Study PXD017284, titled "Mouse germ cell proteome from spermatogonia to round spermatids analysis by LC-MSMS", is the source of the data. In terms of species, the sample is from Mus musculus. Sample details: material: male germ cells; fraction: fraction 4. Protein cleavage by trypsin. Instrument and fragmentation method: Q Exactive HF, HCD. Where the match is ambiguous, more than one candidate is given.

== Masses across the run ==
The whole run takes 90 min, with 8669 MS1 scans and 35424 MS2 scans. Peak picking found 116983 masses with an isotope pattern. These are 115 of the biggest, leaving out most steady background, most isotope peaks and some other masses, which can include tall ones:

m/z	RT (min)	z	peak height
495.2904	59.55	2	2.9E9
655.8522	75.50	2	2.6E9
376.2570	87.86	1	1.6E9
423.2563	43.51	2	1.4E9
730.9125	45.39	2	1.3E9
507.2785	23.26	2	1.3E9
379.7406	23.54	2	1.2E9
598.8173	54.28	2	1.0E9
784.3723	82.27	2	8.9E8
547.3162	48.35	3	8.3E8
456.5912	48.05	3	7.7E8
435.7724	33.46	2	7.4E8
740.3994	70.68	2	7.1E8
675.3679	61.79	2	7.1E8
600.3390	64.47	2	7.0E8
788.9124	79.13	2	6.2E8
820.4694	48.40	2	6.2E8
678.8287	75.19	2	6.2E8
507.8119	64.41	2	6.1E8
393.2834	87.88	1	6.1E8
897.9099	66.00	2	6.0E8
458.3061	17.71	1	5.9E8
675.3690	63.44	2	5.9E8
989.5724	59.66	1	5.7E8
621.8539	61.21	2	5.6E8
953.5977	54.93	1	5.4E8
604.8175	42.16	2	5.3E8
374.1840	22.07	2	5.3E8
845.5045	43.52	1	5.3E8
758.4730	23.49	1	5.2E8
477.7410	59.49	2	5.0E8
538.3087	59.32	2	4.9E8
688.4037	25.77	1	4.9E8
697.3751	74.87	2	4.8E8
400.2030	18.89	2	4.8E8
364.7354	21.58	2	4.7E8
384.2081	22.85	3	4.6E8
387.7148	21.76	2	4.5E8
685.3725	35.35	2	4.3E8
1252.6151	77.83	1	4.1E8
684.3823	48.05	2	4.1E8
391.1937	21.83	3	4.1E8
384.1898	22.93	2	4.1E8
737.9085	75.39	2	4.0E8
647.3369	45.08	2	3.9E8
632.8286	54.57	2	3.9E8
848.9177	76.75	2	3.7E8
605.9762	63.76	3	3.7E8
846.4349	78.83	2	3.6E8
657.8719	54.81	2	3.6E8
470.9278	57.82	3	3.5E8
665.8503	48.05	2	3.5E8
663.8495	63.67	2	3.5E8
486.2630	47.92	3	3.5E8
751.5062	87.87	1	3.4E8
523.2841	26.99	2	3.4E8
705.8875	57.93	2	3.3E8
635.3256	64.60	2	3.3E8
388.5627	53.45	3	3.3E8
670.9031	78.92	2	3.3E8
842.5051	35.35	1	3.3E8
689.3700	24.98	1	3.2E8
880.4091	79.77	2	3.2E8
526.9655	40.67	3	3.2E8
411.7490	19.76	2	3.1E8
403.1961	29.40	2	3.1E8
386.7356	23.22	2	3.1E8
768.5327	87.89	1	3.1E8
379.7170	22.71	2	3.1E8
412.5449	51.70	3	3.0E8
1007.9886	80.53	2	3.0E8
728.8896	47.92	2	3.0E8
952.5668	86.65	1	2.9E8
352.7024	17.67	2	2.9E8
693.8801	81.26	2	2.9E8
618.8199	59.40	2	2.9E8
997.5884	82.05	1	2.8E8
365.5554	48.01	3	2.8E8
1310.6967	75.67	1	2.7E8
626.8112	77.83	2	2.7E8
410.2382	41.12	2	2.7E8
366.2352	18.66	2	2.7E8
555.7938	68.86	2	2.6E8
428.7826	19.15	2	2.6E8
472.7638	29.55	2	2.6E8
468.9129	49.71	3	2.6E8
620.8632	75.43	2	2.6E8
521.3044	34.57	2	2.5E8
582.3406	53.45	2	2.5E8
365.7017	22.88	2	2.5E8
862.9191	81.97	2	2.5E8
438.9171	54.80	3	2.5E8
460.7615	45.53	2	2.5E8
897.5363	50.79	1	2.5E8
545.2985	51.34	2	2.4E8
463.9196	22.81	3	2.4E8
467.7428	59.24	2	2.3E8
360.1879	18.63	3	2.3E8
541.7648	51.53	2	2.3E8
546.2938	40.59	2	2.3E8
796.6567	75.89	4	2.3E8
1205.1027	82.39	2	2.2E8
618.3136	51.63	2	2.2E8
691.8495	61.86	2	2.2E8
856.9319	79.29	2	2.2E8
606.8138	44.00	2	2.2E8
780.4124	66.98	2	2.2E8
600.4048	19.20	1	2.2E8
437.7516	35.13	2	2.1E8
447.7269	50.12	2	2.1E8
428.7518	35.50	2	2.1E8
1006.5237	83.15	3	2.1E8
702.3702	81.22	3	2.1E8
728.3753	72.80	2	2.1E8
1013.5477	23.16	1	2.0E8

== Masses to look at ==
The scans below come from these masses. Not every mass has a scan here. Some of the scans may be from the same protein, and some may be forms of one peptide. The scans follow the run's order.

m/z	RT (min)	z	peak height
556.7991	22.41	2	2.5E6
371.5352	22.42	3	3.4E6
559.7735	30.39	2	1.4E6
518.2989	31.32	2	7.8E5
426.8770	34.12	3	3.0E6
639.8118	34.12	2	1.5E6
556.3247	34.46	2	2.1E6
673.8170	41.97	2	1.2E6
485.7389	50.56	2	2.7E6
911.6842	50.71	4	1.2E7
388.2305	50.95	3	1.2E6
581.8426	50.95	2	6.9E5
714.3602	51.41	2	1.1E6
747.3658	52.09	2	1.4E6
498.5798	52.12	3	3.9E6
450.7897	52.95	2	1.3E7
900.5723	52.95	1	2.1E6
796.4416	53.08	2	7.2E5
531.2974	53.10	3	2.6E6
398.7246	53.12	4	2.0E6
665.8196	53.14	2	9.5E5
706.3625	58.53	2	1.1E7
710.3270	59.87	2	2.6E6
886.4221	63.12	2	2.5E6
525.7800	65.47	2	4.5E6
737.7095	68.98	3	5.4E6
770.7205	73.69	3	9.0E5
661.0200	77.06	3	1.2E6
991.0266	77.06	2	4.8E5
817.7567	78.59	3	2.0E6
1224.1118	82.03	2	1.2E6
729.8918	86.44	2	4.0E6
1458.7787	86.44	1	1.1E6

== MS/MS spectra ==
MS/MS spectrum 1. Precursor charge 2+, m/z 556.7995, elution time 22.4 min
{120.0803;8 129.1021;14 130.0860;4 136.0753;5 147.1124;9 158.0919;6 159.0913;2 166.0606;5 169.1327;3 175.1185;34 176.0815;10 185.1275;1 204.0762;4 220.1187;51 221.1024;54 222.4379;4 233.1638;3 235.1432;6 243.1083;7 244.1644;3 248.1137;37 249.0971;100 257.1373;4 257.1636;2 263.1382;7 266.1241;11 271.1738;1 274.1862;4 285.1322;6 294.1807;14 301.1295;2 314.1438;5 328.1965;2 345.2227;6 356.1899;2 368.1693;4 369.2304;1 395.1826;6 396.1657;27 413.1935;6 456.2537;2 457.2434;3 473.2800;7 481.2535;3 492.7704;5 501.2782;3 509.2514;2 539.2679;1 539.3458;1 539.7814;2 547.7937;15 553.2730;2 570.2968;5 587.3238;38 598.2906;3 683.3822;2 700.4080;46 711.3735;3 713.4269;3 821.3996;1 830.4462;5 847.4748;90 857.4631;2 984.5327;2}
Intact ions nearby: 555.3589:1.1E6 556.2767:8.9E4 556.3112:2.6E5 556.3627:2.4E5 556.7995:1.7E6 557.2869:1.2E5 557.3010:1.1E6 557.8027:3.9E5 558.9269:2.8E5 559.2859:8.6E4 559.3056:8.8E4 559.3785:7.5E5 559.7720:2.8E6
Labelled peaks: 175.1185 is y1 +R, 274.1862 is y2 +V, 345.2227 is y3 +A, 473.2800 is y4 +Q, 587.3238 is y5 +N, 700.4080 is y6 +I, 847.4748 is y7 +F, 984.5327 is y8 +H, 492.7704 is y8²⁺, 266.1241 is b2 +QH, 413.1935 is b3 +F, 158.0919 is y1-NH3, 328.1965 is y3-NH3, 456.2537 is y4-NH3, 570.2968 is y5-NH3, 683.3822 is y6-NH3, 830.4462 is y7-NH3, 248.1137 is b2-H2O, 249.0971 is b2-NH3, 395.1826 is b3-H2O, 396.1657 is b3-NH3, 509.2514 is b4-NH3, 821.3996 is b7-H2O, 547.7937 is parent-H2O²⁺, 243.1083 is int NQ, 257.1373 is int HF-CO, 285.1322 is int HF, 314.1438 is int NQA, 356.1899 is int INQ, 120.0803 is Imm-F
Assignment: QHFINQAVR 0.99
Protein: R3H domain-containing protein 4 (R3hdm4, Q4VBF2)

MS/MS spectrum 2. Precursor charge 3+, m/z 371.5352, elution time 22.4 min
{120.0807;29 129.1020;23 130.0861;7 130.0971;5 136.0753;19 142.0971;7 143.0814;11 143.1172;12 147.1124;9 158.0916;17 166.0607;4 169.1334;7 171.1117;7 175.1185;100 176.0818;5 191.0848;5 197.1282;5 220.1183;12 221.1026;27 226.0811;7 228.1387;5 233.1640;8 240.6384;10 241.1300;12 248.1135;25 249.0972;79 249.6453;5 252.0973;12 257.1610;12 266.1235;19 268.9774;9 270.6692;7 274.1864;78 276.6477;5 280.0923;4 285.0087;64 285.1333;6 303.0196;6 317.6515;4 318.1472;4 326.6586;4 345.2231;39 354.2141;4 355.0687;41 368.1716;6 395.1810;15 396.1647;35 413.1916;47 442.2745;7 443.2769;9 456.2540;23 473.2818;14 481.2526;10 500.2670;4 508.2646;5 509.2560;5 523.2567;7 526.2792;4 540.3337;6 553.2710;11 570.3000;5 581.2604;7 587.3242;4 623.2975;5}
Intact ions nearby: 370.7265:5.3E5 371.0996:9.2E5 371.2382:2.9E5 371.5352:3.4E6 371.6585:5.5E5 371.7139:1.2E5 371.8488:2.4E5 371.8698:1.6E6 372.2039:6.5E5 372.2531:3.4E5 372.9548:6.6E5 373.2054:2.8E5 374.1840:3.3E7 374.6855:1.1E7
The same neutral mass as scan 1, at another charge and at about the same time. The peaks in common include scan 1's b2, b3, y1, y2, y3, y4 and y5.
Labelled peaks: 175.1185 is y1 +R, 274.1864 is y2 +V, 345.2231 is y3 +A, 473.2818 is y4 +Q, 587.3242 is y5 +N, 266.1235 is b2 +QH, 413.1916 is b3 +F, 526.2792 is b4 +I, 158.0916 is y1-NH3, 257.1610 is y2-NH3, 456.2540 is y4-NH3, 570.3000 is y5-NH3, 248.1135 is b2-H2O, 249.0972 is b2-NH3, 395.1810 is b3-H2O, 396.1647 is b3-NH3, 508.2646 is b4-H2O, 623.2975 is b5-NH3, 143.1172 is int AV-CO, 171.1117 is int AV, 285.1333 is int HF, 120.0807 is Imm-F
Assignment: QHFINQAVR 0.99
Protein: R3H domain-containing protein 4 (R3hdm4, Q4VBF2)

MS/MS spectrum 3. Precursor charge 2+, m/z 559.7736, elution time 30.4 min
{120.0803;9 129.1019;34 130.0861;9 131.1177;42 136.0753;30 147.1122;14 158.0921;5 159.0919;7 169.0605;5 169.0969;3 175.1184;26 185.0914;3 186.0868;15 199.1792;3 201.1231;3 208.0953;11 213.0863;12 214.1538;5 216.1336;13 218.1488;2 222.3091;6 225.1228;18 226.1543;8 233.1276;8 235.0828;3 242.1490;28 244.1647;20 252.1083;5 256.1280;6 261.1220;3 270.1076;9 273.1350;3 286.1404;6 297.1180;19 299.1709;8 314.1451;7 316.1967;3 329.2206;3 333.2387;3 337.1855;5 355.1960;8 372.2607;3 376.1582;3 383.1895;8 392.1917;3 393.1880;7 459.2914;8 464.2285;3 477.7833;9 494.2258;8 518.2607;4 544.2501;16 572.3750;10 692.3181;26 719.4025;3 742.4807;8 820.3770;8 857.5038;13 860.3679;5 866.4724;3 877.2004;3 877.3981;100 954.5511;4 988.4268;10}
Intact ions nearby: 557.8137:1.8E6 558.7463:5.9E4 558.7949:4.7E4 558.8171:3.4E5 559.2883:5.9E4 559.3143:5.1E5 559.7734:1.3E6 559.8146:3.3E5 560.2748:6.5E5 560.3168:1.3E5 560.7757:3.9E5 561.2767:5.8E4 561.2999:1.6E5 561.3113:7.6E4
Labelled peaks: 175.1184 is y1 +R, 393.1880 is y3 +SM, 464.2285 is y4 +A, 692.3181 is y6 +MP, 820.3770 is y7 +Q, 877.3981 is y8 +G, 242.1490 is b2 +LQ, 299.1709 is b3 +G, 158.0921 is y1-NH3, 544.2501 is y5-NH3, 860.3679 is y8-NH3, 988.4268 is y9-NH3, 494.2258 is y9-H2O²⁺, 225.1228 is b2-NH3, 214.1538 is a2, 256.1280 is int PAS, 314.1451 is int QGQ
Assignment: LQGQMPASMR 0.99
Protein: Probable ATP-dependent RNA helicase DDX28 (Ddx28, Q9CWT6)
Apparently also in the isolation window: YPDGIISKPK, 2+, precursor 559.31. Ions: 147.1122 is y1, 244.1647 is y2, 261.1220 is b2, 372.2607 is y3, 459.2914 is y4, 572.3750 is y5, 742.4807 is y7, 857.5038 is y8

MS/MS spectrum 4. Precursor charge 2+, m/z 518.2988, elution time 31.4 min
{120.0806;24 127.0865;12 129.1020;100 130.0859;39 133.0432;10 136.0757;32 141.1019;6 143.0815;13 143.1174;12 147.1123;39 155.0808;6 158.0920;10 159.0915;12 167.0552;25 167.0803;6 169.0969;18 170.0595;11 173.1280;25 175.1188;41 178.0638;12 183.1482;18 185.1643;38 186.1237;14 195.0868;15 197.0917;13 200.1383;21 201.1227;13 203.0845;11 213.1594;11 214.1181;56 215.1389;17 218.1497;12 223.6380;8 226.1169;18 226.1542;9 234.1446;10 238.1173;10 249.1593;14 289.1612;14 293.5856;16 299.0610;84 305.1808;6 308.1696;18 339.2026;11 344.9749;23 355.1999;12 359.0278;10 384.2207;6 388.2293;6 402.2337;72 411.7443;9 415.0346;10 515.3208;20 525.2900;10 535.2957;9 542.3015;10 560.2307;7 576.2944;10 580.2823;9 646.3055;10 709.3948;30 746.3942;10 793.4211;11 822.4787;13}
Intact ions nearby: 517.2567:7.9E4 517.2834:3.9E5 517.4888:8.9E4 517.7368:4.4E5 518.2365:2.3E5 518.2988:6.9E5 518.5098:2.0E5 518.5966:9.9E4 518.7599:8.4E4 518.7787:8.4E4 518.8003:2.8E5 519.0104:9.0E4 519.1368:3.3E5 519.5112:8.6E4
Labelled peaks: 147.1123 is y1 +K, 218.1497 is y2 +A, 305.1808 is y3 +S, 402.2337 is y4 +P, 515.3208 is y5 +L, 709.3948 is y7 +GH, 355.1999 is y7²⁺, 822.4787 is y8 +I, 411.7443 is y8²⁺, 214.1181 is b2 +VN, 384.2207 is b4 +IG, 129.1020 is y1-H2O, 130.0859 is y1-NH3, 200.1383 is y2-H2O, 201.1227 is y2-NH3, 249.1593 is y5-H2O²⁺, 197.0917 is b2-NH3, 186.1237 is a2, 308.1696 is int IGH
Assignment: VNIGHLPSAK 0.99
Protein: ZZ-type zinc finger-containing protein 3 (Zzz3, Q6KAQ7)

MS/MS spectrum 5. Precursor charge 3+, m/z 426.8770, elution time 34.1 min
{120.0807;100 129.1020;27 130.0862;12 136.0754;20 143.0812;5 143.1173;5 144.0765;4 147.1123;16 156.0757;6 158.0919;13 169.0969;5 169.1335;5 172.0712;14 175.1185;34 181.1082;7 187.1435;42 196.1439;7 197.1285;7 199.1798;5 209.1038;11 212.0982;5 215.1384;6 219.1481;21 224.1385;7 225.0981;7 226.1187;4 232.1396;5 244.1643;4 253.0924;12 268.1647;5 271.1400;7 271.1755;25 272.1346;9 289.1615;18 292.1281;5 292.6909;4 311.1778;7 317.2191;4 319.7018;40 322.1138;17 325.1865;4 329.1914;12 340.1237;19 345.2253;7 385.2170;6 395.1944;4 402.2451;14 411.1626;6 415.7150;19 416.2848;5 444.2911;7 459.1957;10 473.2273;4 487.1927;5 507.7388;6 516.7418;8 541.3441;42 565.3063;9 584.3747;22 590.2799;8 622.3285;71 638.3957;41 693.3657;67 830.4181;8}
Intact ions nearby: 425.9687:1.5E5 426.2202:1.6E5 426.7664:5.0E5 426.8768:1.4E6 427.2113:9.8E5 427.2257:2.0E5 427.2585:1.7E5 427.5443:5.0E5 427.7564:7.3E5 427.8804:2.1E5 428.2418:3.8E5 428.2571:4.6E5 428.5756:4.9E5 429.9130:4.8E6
Labelled peaks: 175.1185 is y1 +R, 232.1396 is y2 +G, 289.1615 is y3 +G, 402.2451 is y4 +L, 565.3063 is y5 +Y, 622.3285 is y6 +G, 693.3657 is y7 +A, 830.4181 is y8 +H, 415.7150 is y8²⁺, 473.2273 is y9²⁺ +D, 516.7418 is y10²⁺ +S, 590.2799 is y11²⁺ +F, 158.0919 is y1-NH3, 272.1346 is y3-NH3, 385.2170 is y4-NH3, 507.7388 is y10-H2O²⁺, 219.1481 is a2, 181.1082 is int HA-CO, 209.1038 is int HA, 225.0981 is int DH-CO, 253.0924 is int DH, 292.1281 is int AGY, 322.1138 is int SDH-H2O, 340.1237 is int SDH, 411.1626 is int SDHA, 487.1927 is int FSDH, 120.0807 is Imm-F, 136.0754 is Imm-Y
Assignment: VFSDHAGYLGGR 0.99
Protein: RNA-binding motif protein, Y chromosome, family 9 (Rbmyf9, Q60990) (or a close relative)

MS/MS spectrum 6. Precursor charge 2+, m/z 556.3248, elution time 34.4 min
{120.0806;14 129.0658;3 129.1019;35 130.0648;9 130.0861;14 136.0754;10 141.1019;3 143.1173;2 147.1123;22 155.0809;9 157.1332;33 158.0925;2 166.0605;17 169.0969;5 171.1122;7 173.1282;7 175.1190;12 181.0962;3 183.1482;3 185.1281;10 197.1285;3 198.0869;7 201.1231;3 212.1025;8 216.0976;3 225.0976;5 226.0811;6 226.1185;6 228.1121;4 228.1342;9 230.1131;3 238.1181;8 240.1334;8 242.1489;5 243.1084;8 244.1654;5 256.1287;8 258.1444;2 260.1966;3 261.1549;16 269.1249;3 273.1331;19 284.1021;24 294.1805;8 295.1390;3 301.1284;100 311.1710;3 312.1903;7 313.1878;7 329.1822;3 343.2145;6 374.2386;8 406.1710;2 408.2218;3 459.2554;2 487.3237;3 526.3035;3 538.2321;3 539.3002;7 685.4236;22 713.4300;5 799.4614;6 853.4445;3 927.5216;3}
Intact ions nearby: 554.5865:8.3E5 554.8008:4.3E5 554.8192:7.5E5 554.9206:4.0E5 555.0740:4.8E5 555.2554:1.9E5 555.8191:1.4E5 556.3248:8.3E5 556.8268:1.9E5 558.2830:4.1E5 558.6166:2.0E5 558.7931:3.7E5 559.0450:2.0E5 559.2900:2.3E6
Labelled peaks: 147.1123 is y1 +K, 261.1549 is y2 +N, 374.2386 is y3 +I, 487.3237 is y4 +L, 685.4236 is y6 +PT, 343.2145 is y6²⁺, 799.4614 is y7 +N, 927.5216 is y8 +Q, 185.1281 is b2 +AI, 313.1878 is b3 +Q, 129.1019 is y1-H2O, 130.0861 is y1-NH3, 157.1332 is a2, 294.1805 is int PTL-H2O, 312.1903 is int PTL
Assignment: AIQNPTLINK 0.99
Protein: Transcription factor Sp2 (Sp2, Q9D2H6)

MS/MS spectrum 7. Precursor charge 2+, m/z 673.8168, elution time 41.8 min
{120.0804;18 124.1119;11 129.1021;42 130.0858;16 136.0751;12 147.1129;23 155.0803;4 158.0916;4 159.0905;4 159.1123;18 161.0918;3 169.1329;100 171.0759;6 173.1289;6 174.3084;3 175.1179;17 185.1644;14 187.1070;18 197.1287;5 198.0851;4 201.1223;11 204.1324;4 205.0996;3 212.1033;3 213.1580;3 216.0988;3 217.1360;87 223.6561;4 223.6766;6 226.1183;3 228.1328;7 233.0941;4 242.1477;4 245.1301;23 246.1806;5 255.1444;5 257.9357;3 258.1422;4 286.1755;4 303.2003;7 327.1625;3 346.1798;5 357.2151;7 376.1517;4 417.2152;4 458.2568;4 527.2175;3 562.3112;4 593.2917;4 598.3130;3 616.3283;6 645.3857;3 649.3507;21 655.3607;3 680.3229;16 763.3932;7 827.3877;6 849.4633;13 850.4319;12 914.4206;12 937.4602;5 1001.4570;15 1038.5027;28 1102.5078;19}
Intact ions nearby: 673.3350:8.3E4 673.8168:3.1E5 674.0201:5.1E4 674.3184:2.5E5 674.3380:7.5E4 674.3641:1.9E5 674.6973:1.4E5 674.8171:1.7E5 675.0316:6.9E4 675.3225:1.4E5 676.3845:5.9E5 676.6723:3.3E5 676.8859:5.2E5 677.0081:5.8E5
Labelled peaks: 147.1129 is y1 +K, 246.1806 is y2 +V, 593.2917 is y5 +AM[+15.9949]E, 680.3229 is y6 +S, 827.3877 is y7 +F, 914.4206 is y8 +S, 1001.4570 is y9 +S, 1102.5078 is y10 +T, 245.1301 is b2 +IM, 346.1798 is b3 +T, 129.1021 is y1-H2O, 130.0858 is y1-NH3, 357.2151 is y3-H2O, 458.2568 is y4-CH4SO, 616.3283 is y6-CH4SO, 763.3932 is y7-CH4SO, 937.4602 is y9-CH4SO, 1038.5027 is y10-CH4SO, 217.1360 is a2, 376.1517 is int M[+15.9949]EV, 120.0804 is Imm-F
Assignment: IMTSSFSAM[+15.9949]EVK 0.99
Protein: X-linked lymphocyte-regulated protein 3B (Xlr3b, Q6P205) (or a close relative)

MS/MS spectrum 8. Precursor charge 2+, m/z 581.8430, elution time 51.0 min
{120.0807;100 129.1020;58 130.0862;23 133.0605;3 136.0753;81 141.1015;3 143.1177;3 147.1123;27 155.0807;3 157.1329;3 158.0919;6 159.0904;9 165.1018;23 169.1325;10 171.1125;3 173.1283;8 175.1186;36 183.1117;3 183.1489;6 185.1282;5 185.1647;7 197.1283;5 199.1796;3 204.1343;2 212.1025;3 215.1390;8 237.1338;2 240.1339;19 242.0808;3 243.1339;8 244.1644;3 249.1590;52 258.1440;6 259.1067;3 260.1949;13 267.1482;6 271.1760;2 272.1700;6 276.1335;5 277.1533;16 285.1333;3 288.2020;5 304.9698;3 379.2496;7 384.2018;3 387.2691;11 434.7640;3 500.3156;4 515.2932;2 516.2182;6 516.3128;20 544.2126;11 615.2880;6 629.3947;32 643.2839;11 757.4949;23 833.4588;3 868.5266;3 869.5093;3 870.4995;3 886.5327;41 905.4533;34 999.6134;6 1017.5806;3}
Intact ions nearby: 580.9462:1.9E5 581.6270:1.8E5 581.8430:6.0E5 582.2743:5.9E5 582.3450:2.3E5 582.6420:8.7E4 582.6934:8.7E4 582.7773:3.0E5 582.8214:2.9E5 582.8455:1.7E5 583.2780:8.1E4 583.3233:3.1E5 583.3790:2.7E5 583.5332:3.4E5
Labelled peaks: 175.1186 is y1 +R, 288.2020 is y2 +L, 387.2691 is y3 +V, 516.3128 is y4 +E, 629.3947 is y5 +L, 757.4949 is y6 +K, 379.2496 is y6²⁺, 886.5327 is y7 +E, 999.6134 is y8 +L, 500.3156 is y8²⁺, 277.1533 is b2 +YL, 158.0919 is y1-NH3, 271.1760 is y2-NH3, 868.5266 is y7-H2O, 869.5093 is y7-NH3, 434.7640 is y7-H2O²⁺, 249.1590 is a2, 215.1390 is int LE-CO, 240.1339 is int EK-H2O, 243.1339 is int LE, 258.1440 is int EK, 136.0753 is Imm-Y
Assignment: YLEKLEVLR 0.99
Protein: X-linked lymphocyte-regulated protein 3B (Xlr3b, Q6P205) (or a close relative)

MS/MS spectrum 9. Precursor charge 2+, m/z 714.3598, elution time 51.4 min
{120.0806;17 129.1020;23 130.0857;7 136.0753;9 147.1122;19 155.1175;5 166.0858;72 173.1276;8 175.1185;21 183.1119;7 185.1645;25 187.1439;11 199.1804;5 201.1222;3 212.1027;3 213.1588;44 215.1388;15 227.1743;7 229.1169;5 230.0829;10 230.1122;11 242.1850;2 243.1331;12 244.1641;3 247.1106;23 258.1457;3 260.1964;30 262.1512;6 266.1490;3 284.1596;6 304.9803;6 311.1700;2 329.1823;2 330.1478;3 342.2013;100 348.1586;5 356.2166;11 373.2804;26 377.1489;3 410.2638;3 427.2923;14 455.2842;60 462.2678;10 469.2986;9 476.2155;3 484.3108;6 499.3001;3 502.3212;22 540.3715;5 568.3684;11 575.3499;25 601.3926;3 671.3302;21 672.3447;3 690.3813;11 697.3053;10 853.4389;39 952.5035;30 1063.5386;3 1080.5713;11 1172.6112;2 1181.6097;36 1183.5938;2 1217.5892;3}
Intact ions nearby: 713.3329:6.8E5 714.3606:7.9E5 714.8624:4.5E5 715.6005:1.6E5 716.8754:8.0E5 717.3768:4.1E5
Labelled peaks: 175.1185 is y1 +R, 262.1512 is y2 +S, 462.2678 is y4 +SI, 575.3499 is y5 +L, 690.3813 is y6 +D, 853.4389 is y7 +Y, 952.5035 is y8 +V, 1080.5713 is y9 +Q, 1181.6097 is y10 +T, 247.1106 is b2 +VM[+15.9949], 348.1586 is b3 +T, 476.2155 is b4 +Q, 1063.5386 is y9-NH3, 183.1119 is b2-CH4SO, 284.1596 is b3-CH4SO, 330.1478 is b3-H2O, 311.1700 is int TQV-H2O, 329.1823 is int TQV, 377.1489 is int M[+15.9949]TQ, 136.0753 is Imm-Y
Assignment: VM[+15.9949]TQVYDLSISR 0.99
Protein: PAS domain containing repressor 1 (Pasd1, J9JI72)

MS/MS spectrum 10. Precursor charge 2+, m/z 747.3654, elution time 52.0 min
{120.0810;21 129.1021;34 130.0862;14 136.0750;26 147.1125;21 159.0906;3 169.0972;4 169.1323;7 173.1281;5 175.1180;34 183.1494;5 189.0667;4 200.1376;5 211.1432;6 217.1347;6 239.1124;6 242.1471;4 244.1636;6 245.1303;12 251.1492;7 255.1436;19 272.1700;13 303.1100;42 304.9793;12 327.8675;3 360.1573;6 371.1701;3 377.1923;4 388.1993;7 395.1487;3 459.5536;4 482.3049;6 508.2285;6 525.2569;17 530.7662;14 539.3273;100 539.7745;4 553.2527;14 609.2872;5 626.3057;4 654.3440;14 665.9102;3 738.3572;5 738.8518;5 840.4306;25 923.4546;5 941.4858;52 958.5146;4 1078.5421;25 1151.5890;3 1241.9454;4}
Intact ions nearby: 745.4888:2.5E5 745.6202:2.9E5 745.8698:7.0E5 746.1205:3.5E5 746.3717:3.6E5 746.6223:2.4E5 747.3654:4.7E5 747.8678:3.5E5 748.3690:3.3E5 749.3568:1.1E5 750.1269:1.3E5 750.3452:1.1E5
Labelled peaks: 175.1180 is y1 +R, 272.1700 is y2 +P, 482.3049 is y4 +PL, 539.3273 is y5 +G, 840.4306 is y7 +WD, 941.4858 is y8 +T, 1078.5421 is y9 +H, 539.7745 is y9²⁺, 189.0667 is b2 +MG, 303.1100 is b3 +N, 553.2527 is b5 +LH, 255.1436 is y2-NH3, 530.7662 is y9-H2O²⁺, 525.2569 is a5, 738.3572 is parent-H2O²⁺, 738.8518 is parent-NH3²⁺, 183.1494 is int PL-CO, 211.1432 is int PL, 239.1124 is int HT, 251.1492 is int LH, 159.0906 is Imm-W
Assignment: MGNLHTWDGPLPR 0.99
Protein: Alpha-N-acetylglucosaminidase (Naglu, O88325)

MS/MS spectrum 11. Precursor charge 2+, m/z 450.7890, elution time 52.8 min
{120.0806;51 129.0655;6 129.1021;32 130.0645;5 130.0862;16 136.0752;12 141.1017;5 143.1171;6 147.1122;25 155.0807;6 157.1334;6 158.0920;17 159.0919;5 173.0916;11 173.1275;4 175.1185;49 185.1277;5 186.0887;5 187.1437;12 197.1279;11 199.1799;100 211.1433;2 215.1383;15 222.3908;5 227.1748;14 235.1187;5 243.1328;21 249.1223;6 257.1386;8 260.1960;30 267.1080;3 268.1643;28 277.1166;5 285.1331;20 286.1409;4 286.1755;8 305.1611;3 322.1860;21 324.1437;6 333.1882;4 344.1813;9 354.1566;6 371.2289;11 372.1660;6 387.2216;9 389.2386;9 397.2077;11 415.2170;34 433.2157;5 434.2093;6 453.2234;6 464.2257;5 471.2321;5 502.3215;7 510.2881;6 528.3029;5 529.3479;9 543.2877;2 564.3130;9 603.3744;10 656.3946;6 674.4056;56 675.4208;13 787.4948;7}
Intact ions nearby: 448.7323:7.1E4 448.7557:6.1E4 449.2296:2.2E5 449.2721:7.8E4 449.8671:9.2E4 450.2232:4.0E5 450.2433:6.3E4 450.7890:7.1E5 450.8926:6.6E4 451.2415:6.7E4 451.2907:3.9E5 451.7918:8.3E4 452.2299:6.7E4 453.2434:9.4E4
Labelled peaks: 147.1122 is y1 +K, 260.1960 is y2 +I, 389.2386 is y3 +E, 502.3215 is y4 +L, 603.3744 is y5 +T, 674.4056 is y6 +A, 787.4948 is y7 +I, 227.1748 is b2 +LI, 129.1021 is y1-H2O, 130.0862 is y1-NH3, 371.2289 is y3-H2O, 656.3946 is y6-H2O, 199.1799 is a2, 268.1643 is int IAT-H2O, 286.1755 is int IAT, 344.1813 is int TLE, 415.2170 is int ATLE
Assignment: LIATLEIK 0.99
Protein: X-linked lymphocyte-regulated protein 3B (Xlr3b, Q6P205) (or a close relative)

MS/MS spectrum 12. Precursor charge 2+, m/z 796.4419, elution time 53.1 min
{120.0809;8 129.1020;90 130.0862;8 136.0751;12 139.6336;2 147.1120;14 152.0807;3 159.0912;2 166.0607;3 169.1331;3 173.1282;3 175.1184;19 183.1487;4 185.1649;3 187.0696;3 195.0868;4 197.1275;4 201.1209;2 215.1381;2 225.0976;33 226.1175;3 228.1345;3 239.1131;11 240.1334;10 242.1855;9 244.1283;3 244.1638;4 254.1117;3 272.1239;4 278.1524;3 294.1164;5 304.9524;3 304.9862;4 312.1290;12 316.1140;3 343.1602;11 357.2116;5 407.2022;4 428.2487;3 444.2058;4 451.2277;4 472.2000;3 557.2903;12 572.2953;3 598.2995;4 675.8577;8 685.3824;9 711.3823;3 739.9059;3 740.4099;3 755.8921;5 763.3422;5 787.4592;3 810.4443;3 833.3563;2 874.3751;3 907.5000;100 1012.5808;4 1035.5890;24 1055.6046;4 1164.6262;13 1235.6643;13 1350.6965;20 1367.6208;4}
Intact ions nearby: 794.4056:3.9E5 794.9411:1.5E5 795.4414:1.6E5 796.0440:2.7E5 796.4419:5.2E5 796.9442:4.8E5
Labelled peaks: 175.1184 is y1 +R, 451.2277 is y3 +FE, 598.2995 is y4 +F, 711.3823 is y5 +L, 810.4443 is y6 +V, 907.5000 is y7 +P, 1035.5890 is y8 +K, 1164.6262 is y9 +E, 1235.6643 is y10 +A, 1350.6965 is y11 +D, 675.8577 is y11²⁺, 739.9059 is y12²⁺ +K, 242.1855 is b2 +LK, 357.2116 is b3 +D, 428.2487 is b4 +A, 557.2903 is b5 +E, 685.3824 is b6 +K, 169.1331 is int PV-CO, 187.0696 is int DA, 197.1275 is int PV, 244.1283 is int KD, 316.1140 is int DAE, 444.2058 is int KDAE, 120.0809 is Imm-F, 740.4099 is y12²⁺+i
Assignment: LKDAEKPVLFFER 0.99
Protein: Deoxycytidine kinase (Dck, P43346)

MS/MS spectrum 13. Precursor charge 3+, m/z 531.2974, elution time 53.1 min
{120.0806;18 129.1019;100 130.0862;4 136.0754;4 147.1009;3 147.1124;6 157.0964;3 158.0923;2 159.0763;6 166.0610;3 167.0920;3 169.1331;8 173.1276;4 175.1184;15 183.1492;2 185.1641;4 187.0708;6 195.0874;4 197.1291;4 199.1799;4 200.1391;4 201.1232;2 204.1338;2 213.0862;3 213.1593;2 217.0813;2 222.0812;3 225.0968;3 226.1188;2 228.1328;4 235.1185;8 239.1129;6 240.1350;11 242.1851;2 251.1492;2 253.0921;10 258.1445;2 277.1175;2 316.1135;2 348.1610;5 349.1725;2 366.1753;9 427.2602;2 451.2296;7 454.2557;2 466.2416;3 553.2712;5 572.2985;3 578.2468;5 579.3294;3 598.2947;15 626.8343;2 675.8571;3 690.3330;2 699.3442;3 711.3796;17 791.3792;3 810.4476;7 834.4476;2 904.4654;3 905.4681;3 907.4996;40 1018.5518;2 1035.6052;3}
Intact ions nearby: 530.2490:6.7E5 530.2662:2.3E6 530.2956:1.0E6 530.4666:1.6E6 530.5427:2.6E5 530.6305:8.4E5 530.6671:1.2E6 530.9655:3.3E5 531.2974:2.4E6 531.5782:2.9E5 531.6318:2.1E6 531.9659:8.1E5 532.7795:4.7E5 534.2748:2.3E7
Same neutral mass as scan 12, at another charge and at about the same time. The peaks in common include that scan's y1, y3, y4, y5, y6, y7, y8 and y11²⁺.
Labelled peaks: 175.1184 is y1 +R, 451.2296 is y3 +FE, 226.1188 is y3²⁺, 598.2947 is y4 +F, 711.3796 is y5 +L, 810.4476 is y6 +V, 907.4996 is y7 +P, 454.2557 is y7²⁺, 1035.6052 is y8 +K, 675.8571 is y11²⁺ +DAE, 242.1851 is b2 +LK, 158.0923 is y1-NH3, 316.1135 is int DAE, 120.0806 is Imm-F
Assignment: LKDAEKPVLFFER 0.99
Protein: Deoxycytidine kinase (Dck, P43346)
Apparently also in the isolation window: HDIPDLGTMSEAKPHLITHGFSSR, 5+, precursor 530.07. Ions: 253.0921 is b2, 366.1753 is b3, 553.2712 is y5, 690.3330 is y6, 791.3792 is y7, 904.4654 is y8

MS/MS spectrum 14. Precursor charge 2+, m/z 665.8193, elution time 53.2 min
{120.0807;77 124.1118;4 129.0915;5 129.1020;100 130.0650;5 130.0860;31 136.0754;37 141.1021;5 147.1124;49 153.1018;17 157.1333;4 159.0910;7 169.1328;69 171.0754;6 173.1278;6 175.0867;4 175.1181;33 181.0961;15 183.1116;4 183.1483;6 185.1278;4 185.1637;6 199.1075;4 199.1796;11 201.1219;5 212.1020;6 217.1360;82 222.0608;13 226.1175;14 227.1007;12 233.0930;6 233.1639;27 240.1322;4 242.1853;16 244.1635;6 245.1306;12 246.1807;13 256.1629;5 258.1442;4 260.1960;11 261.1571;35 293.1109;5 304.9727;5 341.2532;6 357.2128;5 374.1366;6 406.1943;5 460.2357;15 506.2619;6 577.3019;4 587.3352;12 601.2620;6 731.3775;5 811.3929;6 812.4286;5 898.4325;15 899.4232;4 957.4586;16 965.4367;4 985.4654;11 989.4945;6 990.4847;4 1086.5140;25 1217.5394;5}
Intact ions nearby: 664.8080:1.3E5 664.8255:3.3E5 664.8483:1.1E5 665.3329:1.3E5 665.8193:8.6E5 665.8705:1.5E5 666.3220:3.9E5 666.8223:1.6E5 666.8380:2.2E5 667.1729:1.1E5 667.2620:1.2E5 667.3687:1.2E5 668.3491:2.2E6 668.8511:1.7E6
Compared with scan 7, the neutral mass is about 15.99 Da lighter. Recurring here: scan 7's b2, y1 and y2. Moved by the same mass: that scan's y5 to 577.3019, y7 to 811.3929, y8 to 898.4325, y9 to 985.4654, y10 to 1086.5140.
Labelled peaks: 147.1124 is y1 +K, 246.1807 is y2 +V, 506.2619 is y4 +ME, 577.3019 is y5 +A, 811.3929 is y7 +FS, 898.4325 is y8 +S, 985.4654 is y9 +S, 1086.5140 is y10 +T, 1217.5394 is y11 +M, 245.1306 is b2 +IM, 129.1020 is y1-H2O, 130.0860 is y1-NH3, 357.2128 is y3-H2O, 217.1360 is a2, 120.0807 is Imm-F
Assignment: IMTSSFSAMEVK 0.99
Protein: X-linked lymphocyte-regulated protein 3B (Xlr3b, Q6P205) (or a close relative)

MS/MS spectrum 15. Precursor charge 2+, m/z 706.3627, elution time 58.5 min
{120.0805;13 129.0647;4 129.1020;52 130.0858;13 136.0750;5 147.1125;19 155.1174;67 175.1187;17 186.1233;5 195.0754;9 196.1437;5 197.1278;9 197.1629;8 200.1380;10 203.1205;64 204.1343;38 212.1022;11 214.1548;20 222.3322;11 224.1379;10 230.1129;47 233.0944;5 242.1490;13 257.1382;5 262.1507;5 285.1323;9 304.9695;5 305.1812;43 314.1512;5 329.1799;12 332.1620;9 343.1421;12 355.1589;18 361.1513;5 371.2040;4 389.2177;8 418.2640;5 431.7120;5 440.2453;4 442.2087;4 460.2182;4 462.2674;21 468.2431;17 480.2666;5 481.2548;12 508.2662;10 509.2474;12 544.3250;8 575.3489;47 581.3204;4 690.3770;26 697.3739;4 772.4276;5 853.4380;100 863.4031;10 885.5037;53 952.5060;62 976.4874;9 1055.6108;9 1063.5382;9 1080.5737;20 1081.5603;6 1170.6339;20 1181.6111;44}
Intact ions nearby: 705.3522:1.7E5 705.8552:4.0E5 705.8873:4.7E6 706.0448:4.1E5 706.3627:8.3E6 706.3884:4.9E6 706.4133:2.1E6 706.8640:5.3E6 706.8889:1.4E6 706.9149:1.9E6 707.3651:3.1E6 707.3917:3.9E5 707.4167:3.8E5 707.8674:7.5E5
Relative to scan 9, the neutral mass is about 15.99 Da lighter. The peaks in common include scan 9's y2, y4, y5, y6, y7, y8, y9 and y10. Moved by the same mass: scan 9's b3 to 332.1620, b4 to 460.2182.
Labelled peaks: 175.1187 is y1 +R, 262.1507 is y2 +S, 462.2674 is y4 +SI, 575.3489 is y5 +L, 690.3770 is y6 +D, 853.4380 is y7 +Y, 952.5060 is y8 +V, 1080.5737 is y9 +Q, 1181.6111 is y10 +T, 332.1620 is b3 +VMT, 460.2182 is b4 +Q, 468.2431 is y8-NH3²⁺, 1063.5382 is y9-NH3, 314.1512 is b3-H2O, 442.2087 is b4-H2O, 203.1205 is a2, 212.1022 is int TQ-H2O, 230.1129 is int TQ, 233.0944 is int MT, 329.1799 is int TQV, 343.1421 is int MTQ-H2O, 361.1513 is int MTQ, 136.0750 is Imm-Y
Assignment: VMTQVYDLSISR 0.99
Protein: PAS domain containing repressor 1 (Pasd1, J9JI72)
Apparently also in the isolation window: QLFHPEQLITGK, 2+, precursor 705.89. Ions: 147.1125 is y1, 204.1343 is y2, 242.1490 is b2, 305.1812 is y3, 389.2177 is b3, 418.2640 is y4, 885.5037 is y8

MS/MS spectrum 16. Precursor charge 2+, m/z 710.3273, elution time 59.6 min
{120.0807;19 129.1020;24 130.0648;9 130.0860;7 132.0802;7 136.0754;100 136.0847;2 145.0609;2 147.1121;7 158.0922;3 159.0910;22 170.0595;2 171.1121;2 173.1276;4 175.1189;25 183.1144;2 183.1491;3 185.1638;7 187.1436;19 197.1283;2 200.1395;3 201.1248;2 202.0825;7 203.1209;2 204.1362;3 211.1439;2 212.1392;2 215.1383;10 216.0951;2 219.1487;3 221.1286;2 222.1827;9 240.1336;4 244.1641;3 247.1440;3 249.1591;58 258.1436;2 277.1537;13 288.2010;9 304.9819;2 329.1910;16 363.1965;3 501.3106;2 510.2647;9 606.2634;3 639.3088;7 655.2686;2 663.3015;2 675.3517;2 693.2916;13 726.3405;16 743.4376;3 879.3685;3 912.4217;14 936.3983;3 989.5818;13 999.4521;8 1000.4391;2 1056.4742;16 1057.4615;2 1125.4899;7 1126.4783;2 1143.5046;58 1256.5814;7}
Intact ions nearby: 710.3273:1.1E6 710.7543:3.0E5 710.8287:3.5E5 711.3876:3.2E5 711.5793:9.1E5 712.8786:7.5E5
Labelled peaks: 175.1189 is y1 +R, 363.1965 is y3 +ST, 510.2647 is y4 +F, 639.3088 is y5 +E, 726.3405 is y6 +S, 912.4217 is y7 +W, 999.4521 is y8 +S, 1056.4742 is y9 +G, 1143.5046 is y10 +S, 1256.5814 is y11 +L, 277.1537 is b2 +YL, 1057.4615 is b9, 158.0922 is y1-NH3, 1125.4899 is y10-H2O, 1126.4783 is b10-H2O, 249.1591 is a2, 145.0609 is int SG, 173.1276 is int LS-CO, 183.1144 is int LS-H2O, 201.1248 is int LS, 240.1336 is int LSG-H2O, 258.1436 is int LSG, 120.0807 is Imm-F, 136.0754 is Imm-Y, 159.0910 is Imm-W
Assignment: YLSGSWSEFSTR 0.99
Protein: Telomerase Cajal body protein 1 (Wrap53, Q8VC51)

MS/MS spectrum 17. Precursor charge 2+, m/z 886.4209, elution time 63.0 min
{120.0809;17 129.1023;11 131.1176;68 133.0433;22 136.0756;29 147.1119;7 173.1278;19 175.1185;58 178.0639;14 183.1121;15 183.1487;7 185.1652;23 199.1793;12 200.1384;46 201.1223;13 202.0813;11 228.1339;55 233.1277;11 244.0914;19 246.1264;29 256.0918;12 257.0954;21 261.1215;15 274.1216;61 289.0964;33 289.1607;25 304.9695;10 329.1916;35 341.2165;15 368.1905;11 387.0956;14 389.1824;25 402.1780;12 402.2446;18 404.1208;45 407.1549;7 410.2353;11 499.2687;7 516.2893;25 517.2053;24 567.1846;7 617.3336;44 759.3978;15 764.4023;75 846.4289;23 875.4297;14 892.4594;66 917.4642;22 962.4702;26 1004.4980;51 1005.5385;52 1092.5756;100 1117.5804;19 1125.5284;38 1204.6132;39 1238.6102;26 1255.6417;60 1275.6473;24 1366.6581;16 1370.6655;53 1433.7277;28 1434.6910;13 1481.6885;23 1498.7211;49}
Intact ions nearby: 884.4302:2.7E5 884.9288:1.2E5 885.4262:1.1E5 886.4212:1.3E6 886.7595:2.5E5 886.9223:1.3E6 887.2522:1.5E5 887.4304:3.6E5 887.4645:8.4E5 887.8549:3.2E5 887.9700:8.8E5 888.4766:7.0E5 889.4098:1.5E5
Labelled peaks: 175.1185 is y1 +R, 289.1607 is y2 +N, 402.2446 is y3 +L, 516.2893 is y4 +N, 617.3336 is y5 +T, 764.4023 is y6 +F, 892.4594 is y7 +Q, 1005.5385 is y8 +L, 1092.5756 is y9 +S, 1255.6417 is y10 +Y, 1370.6655 is y11 +D, 1498.7211 is y12 +Q, 274.1216 is b2 +LC[+57.0215], 402.1780 is b3 +Q, 517.2053 is b4 +D, 875.4297 is y7-NH3, 1238.6102 is y10-NH3, 1481.6885 is y12-NH3, 246.1264 is a2, 173.1278 is int SL-CO, 183.1121 is int SL-H2O, 200.1384 is int NL-CO, 201.1223 is int SL, 228.1339 is int NL, 244.0914 is int QD, 289.0964 is int C[+57.0215]Q, 404.1208 is int C[+57.0215]QD, 407.1549 is int QDY, 567.1846 is int C[+57.0215]QDY, 120.0809 is Imm-F, 133.0433 is Imm-C(cam), 136.0756 is Imm-Y
Assignment: LC[+57.0215]QDYSLQFTNLNR 0.99
Protein: X-linked lymphocyte-regulated protein 3B (Xlr3b, Q6P205) (or a close relative)

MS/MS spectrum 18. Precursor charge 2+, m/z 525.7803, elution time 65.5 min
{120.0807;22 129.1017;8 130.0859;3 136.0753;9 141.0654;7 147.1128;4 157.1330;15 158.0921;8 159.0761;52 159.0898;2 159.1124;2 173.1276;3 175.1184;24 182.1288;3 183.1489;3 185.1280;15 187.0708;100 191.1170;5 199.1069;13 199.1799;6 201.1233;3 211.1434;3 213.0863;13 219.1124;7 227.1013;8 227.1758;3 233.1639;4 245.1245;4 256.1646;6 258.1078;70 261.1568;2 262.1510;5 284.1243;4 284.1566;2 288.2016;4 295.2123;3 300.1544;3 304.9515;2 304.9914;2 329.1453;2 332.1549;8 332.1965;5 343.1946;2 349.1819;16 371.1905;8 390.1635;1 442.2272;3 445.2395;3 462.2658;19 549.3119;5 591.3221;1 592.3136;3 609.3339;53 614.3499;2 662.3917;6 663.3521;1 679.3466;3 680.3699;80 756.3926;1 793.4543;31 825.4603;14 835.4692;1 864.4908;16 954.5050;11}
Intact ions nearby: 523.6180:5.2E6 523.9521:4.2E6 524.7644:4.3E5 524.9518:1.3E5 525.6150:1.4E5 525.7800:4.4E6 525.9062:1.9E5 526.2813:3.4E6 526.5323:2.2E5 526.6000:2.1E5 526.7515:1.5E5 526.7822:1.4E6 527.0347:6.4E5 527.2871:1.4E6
Labelled peaks: 175.1184 is y1 +R, 262.1510 is y2 +S, 349.1819 is y3 +S, 462.2658 is y4 +L, 609.3339 is y5 +F, 680.3699 is y6 +A, 793.4543 is y7 +L, 864.4908 is y8 +A, 187.0708 is b2 +DA, 258.1078 is b3 +A, 371.1905 is b4 +L, 442.2272 is b5 +A, 158.0921 is y1-NH3, 245.1245 is y2-NH3, 332.1549 is y3-NH3, 445.2395 is y4-NH3, 591.3221 is y5-H2O, 159.0761 is a2, 343.1946 is a4, 157.1330 is int AL-CO, 173.1276 is int LS-CO, 185.1280 is int AL, 191.1170 is int AF-CO, 201.1233 is int LS, 219.1124 is int AF, 233.1639 is int FL-CO, 256.1646 is int AAL, 261.1568 is int FL, 332.1965 is int LAF, 120.0807 is Imm-F
Assignment: DAALAFLSSR 0.99
Protein: U5 small nuclear ribonucleoprotein TSSC4 (Tssc4, Q9JHE7)

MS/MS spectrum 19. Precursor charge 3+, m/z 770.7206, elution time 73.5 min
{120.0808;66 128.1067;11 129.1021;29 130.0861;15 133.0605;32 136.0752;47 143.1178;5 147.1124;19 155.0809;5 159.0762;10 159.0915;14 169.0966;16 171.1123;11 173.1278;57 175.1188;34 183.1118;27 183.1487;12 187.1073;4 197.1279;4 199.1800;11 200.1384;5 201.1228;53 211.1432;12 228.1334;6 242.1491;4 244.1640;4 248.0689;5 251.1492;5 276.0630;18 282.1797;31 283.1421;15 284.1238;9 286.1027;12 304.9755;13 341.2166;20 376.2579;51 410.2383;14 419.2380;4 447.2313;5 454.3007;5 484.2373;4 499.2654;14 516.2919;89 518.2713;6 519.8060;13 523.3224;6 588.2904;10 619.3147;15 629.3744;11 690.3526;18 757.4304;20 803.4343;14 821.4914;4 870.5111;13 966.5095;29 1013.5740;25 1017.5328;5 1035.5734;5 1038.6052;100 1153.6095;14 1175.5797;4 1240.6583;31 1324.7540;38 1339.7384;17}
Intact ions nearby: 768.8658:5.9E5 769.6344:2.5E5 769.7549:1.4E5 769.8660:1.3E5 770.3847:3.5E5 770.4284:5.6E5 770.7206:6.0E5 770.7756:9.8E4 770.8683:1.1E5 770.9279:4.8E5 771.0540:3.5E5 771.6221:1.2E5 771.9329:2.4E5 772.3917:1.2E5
Labelled peaks: 175.1188 is y1 +R, 447.2313 is y4 +SGQ, 518.2713 is y5 +A, 619.3147 is y6 +T, 690.3526 is y7 +A, 803.4343 is y8 +L, 1013.5740 is y10 +PL, 1324.7540 is y13 +PTL, 276.0630 is b2 +DC[+57.0215], 248.0689 is a2
Assignment: DC[+57.0215]TN[+0.9840]GVSLHPTLPLLATASGQR at M+1 0.90
Protein: Telomerase Cajal body protein 1 (Wrap53, Q8VC51)

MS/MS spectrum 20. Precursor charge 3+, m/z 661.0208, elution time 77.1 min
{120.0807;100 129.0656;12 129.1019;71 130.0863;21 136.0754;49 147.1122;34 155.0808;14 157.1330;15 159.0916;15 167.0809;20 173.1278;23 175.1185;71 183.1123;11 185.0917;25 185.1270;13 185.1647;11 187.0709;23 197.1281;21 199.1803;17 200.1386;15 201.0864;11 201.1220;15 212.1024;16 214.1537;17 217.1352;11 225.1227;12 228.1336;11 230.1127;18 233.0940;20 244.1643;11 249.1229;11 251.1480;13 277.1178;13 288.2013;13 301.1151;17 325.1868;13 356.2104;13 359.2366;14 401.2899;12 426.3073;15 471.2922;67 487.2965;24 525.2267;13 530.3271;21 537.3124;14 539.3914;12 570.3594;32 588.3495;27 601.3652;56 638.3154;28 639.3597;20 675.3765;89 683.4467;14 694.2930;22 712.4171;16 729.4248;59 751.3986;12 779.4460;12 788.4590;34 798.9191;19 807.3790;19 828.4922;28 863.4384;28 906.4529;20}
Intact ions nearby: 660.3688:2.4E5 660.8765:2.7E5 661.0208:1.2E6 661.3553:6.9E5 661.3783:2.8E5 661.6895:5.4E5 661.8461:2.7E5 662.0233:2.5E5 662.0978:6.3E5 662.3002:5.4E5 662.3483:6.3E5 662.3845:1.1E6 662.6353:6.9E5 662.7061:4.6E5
Labelled peaks: 175.1185 is y1 +R, 288.2013 is y2 +L, 401.2899 is y3 +L, 530.3271 is y4 +E, 601.3652 is y5 +A, 729.4248 is y6 +Q, 828.4922 is y7 +V, 356.2104 is y6-H2O²⁺, 694.2930 is b6-H2O, 807.3790 is b7-H2O, 906.4529 is b8-H2O, 233.0940 is a2
Assignment: EMSNLHLVTQVQAELLR 0.90
Protein: 5-azacytidine-induced protein 2 (Azi2, Q9QYP6)
Apparently also in the isolation window: KLAILAEQYDHSINEMLSTQALR, 4+, precursor 661.85. Ions: 359.2366 is y3, 426.3073 is b4, 487.2965 is y4, 539.3914 is b5, 675.3765 is y6, 788.4590 is y7

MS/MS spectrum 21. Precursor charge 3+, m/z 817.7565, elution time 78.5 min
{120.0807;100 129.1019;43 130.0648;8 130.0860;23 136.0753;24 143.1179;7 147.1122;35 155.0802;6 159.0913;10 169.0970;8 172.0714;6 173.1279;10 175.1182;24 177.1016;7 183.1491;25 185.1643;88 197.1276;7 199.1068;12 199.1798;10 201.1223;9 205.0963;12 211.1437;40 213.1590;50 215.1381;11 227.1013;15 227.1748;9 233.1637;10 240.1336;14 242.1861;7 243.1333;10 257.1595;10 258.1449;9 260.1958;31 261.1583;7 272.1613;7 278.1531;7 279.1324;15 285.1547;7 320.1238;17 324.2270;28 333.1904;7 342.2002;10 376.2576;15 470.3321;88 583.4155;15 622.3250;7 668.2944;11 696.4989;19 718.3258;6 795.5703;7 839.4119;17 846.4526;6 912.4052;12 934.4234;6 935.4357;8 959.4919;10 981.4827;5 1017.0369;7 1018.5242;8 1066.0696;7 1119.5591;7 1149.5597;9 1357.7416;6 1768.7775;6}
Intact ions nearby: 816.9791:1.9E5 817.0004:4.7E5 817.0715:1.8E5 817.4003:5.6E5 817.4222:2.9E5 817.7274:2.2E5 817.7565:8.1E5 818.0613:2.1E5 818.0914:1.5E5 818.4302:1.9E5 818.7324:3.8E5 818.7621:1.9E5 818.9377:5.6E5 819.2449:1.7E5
Labelled peaks: no ion series assigned
Assignment: not identified

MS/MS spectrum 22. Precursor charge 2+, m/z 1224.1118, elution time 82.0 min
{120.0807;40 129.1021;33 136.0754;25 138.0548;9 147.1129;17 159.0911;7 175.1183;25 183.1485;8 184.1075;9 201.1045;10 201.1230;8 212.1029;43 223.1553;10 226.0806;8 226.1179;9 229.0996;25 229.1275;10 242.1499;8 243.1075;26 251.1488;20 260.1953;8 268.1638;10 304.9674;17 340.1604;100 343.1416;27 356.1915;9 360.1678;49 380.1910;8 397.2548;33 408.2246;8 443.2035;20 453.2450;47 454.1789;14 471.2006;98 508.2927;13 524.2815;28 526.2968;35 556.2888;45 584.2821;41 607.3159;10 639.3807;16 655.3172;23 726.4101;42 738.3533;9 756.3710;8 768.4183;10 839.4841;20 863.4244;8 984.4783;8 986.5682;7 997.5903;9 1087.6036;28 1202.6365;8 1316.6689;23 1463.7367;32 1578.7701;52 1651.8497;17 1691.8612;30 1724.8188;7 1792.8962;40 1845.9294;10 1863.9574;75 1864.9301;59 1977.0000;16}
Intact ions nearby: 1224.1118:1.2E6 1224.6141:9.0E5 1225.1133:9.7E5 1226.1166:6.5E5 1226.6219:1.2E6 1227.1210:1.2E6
Labelled peaks: 147.1129 is y1 +K, 260.1953 is y2 +L, 397.2548 is y3 +H, 526.2968 is y4 +E, 639.3807 is y5 +I, 726.4101 is y6 +S, 839.4841 is y7 +L, 986.5682 is y8 +F, 1087.6036 is y9 +T, 1202.6365 is y10 +D, 1316.6689 is y11 +N, 1463.7367 is y12 +F, 1578.7701 is y13 +D, 1691.8612 is y14 +L, 1792.8962 is y15 +T, 1863.9574 is y16 +A, 1977.0000 is y17 +I, 229.0996 is b2 +MP, 343.1416 is b3 +N, 471.2006 is b4 +Q, 584.2821 is b5 +I, 655.3172 is b6 +A, 756.3710 is b7 +T, 984.4783 is b9 +LD, 129.1021 is y1-H2O, 508.2927 is y4-H2O, 1845.9294 is y16-H2O, 454.1789 is b4-NH3, 738.3533 is b7-H2O, 201.1045 is a2, 443.2035 is a4, 556.2888 is a5, 184.1075 is int PN-CO, 201.1230 is int LS, 212.1029 is int PN, 223.1553 is int HL-CO, 242.1499 is int QI, 243.1075 is int NQ, 251.1488 is int HL, 340.1604 is int PNQ, 356.1915 is int NQI, 380.1910 is int IEH, 453.2450 is int PNQI, 524.2815 is int PNQIA, 120.0807 is Imm-F
Assignment: MPNQIATLDFNDTFLSIEHLK 0.99
Protein: RNA helicase aquarius (Aqr, Q8CFQ3)

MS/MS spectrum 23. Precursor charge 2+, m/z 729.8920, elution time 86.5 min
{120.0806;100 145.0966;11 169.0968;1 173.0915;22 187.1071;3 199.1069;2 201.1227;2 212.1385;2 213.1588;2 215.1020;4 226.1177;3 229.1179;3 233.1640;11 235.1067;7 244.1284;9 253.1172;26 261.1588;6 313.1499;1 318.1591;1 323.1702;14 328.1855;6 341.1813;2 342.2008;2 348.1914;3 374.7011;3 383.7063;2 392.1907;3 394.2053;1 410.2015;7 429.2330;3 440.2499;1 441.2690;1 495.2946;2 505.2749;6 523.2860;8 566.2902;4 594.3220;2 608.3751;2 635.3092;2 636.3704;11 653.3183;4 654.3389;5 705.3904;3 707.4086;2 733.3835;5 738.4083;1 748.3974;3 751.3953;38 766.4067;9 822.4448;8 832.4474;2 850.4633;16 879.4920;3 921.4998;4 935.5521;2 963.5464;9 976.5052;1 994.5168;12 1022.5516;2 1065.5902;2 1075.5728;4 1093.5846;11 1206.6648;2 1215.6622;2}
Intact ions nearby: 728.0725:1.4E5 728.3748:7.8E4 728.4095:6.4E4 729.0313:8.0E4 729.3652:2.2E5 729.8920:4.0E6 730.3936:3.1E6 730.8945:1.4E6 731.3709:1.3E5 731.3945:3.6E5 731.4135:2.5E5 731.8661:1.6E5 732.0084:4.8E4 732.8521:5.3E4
Labelled peaks: 253.1172 is y2 +FS, 1215.6622 is y11, 173.0915 is b2 +TA, 244.1284 is b3 +A, 341.1813 is b4 +P, 566.2902 is b6 +PQ, 653.3183 is b7 +S, 766.4067 is b8 +L, 879.4920 is b9 +L, 994.5168 is b10 +D, 1093.5846 is b11 +V, 1206.6648 is b12 +L, 235.1067 is y2-H2O, 348.1914 is y3-H2O, 226.1177 is b3-H2O, 323.1702 is b4-H2O, 635.3092 is b7-H2O, 748.3974 is b8-H2O, 976.5052 is b10-H2O, 1075.5728 is b11-H2O, 145.0966 is a2, 738.4083 is a8, 1065.5902 is a11, 169.0968 is int AP, 187.1071 is int DV-CO, 201.1227 is int SL, 213.1588 is int VL, 215.1020 is int DV, 229.1179 is int LD, 233.1640 is int LF-CO, 261.1588 is int LF, 313.1499 is int PQS, 328.1855 is int LDV, 342.2008 is int LLD, 394.2053 is int APPQ, 410.2015 is int PPQS, 429.2330 is int SLLD, 441.2690 is int LLDV, 523.2860 is int PPQSL, 636.3704 is int PPQSLL, 654.3389 is int PQSLLD, 120.0806 is Imm-F
Assignment: TAAPPQSLLDVLFS 0.99
Protein: X-linked lymphocyte-regulated protein 3B (Xlr3b, Q6P205) (or a close relative)

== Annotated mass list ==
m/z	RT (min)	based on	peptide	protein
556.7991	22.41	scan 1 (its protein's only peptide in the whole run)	QHFINQAVR	R3hdm4 (rests on one peptide)
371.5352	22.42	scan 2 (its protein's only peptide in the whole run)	QHFINQAVR	R3hdm4 (rests on one peptide)
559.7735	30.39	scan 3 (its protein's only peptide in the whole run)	LQGQMPASMR	Ddx28 (rests on one peptide)
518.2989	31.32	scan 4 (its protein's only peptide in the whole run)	VNIGHLPSAK	Zzz3 (rests on one peptide)
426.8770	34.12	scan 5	VFSDHAGYLGGR	Rbmyf9 (or a close relative)
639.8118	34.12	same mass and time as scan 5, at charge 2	VFSDHAGYLGGR	Rbmyf9 (or a close relative)
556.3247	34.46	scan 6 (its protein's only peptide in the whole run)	AIQNPTLINK	Sp2 (rests on one peptide)
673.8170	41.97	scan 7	IMTSSFSAM[+15.9949]EVK	Xlr3b (or a close relative)
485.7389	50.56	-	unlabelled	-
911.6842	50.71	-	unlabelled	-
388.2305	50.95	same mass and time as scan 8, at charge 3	YLEKLEVLR	Xlr3b (or a close relative)
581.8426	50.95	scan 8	YLEKLEVLR	Xlr3b (or a close relative)
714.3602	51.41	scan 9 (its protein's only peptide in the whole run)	VM[+15.9949]TQVYDLSISR	Pasd1 (rests on one peptide)
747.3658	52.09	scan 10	MGNLHTWDGPLPR	Naglu
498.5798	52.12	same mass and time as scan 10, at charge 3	MGNLHTWDGPLPR	Naglu
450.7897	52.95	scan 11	LIATLEIK	Xlr3b (or a close relative)
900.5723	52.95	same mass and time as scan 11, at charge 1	LIATLEIK	Xlr3b (or a close relative)
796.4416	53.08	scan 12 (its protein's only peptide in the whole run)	LKDAEKPVLFFER	Dck (rests on one peptide)
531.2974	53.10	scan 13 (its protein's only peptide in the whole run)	LKDAEKPVLFFER	Dck (rests on one peptide)
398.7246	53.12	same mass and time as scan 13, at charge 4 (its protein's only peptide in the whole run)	LKDAEKPVLFFER	Dck (rests on one peptide)
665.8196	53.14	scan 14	IMTSSFSAMEVK	Xlr3b (or a close relative)
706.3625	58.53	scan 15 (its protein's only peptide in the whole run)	VMTQVYDLSISR	Pasd1 (rests on one peptide)
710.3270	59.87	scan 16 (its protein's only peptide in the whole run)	YLSGSWSEFSTR	Wrap53 (rests on one peptide)
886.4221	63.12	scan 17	LC[+57.0215]QDYSLQFTNLNR	Xlr3b (or a close relative)
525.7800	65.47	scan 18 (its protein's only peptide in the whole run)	DAALAFLSSR	Tssc4 (rests on one peptide)
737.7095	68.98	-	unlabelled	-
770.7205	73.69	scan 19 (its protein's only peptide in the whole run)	DC[+57.0215]TN[+0.9840]GVSLHPTLPLLATASGQR at M+1	Wrap53 (rests on one peptide)
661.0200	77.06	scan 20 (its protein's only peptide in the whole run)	EMSNLHLVTQVQAELLR	Azi2 (rests on one peptide)
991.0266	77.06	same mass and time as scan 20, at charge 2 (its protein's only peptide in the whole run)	EMSNLHLVTQVQAELLR	Azi2 (rests on one peptide)
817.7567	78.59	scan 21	unlabelled	-
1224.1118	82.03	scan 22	MPNQIATLDFNDTFLSIEHLK	Aqr
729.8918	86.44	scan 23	TAAPPQSLLDVLFS	Xlr3b (or a close relative)
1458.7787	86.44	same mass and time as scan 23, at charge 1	TAAPPQSLLDVLFS	Xlr3b (or a close relative)

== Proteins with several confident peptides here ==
- Scans 7, 8, 11, 14, 17 and 23: 5 peptides of X-linked lymphocyte-regulated protein 3B (Xlr3b, Q6P205). These scans cover residues 87-98, 113-126, 174-182, 196-203 and 213-226 of its 226 residues. Each could also come from a close relative.
- Scans 16 and 19: 2 peptides of Telomerase Cajal body protein 1 (Wrap53, Q8VC51). These scans cover residues 140-151 and 447-468 of its 532 residues.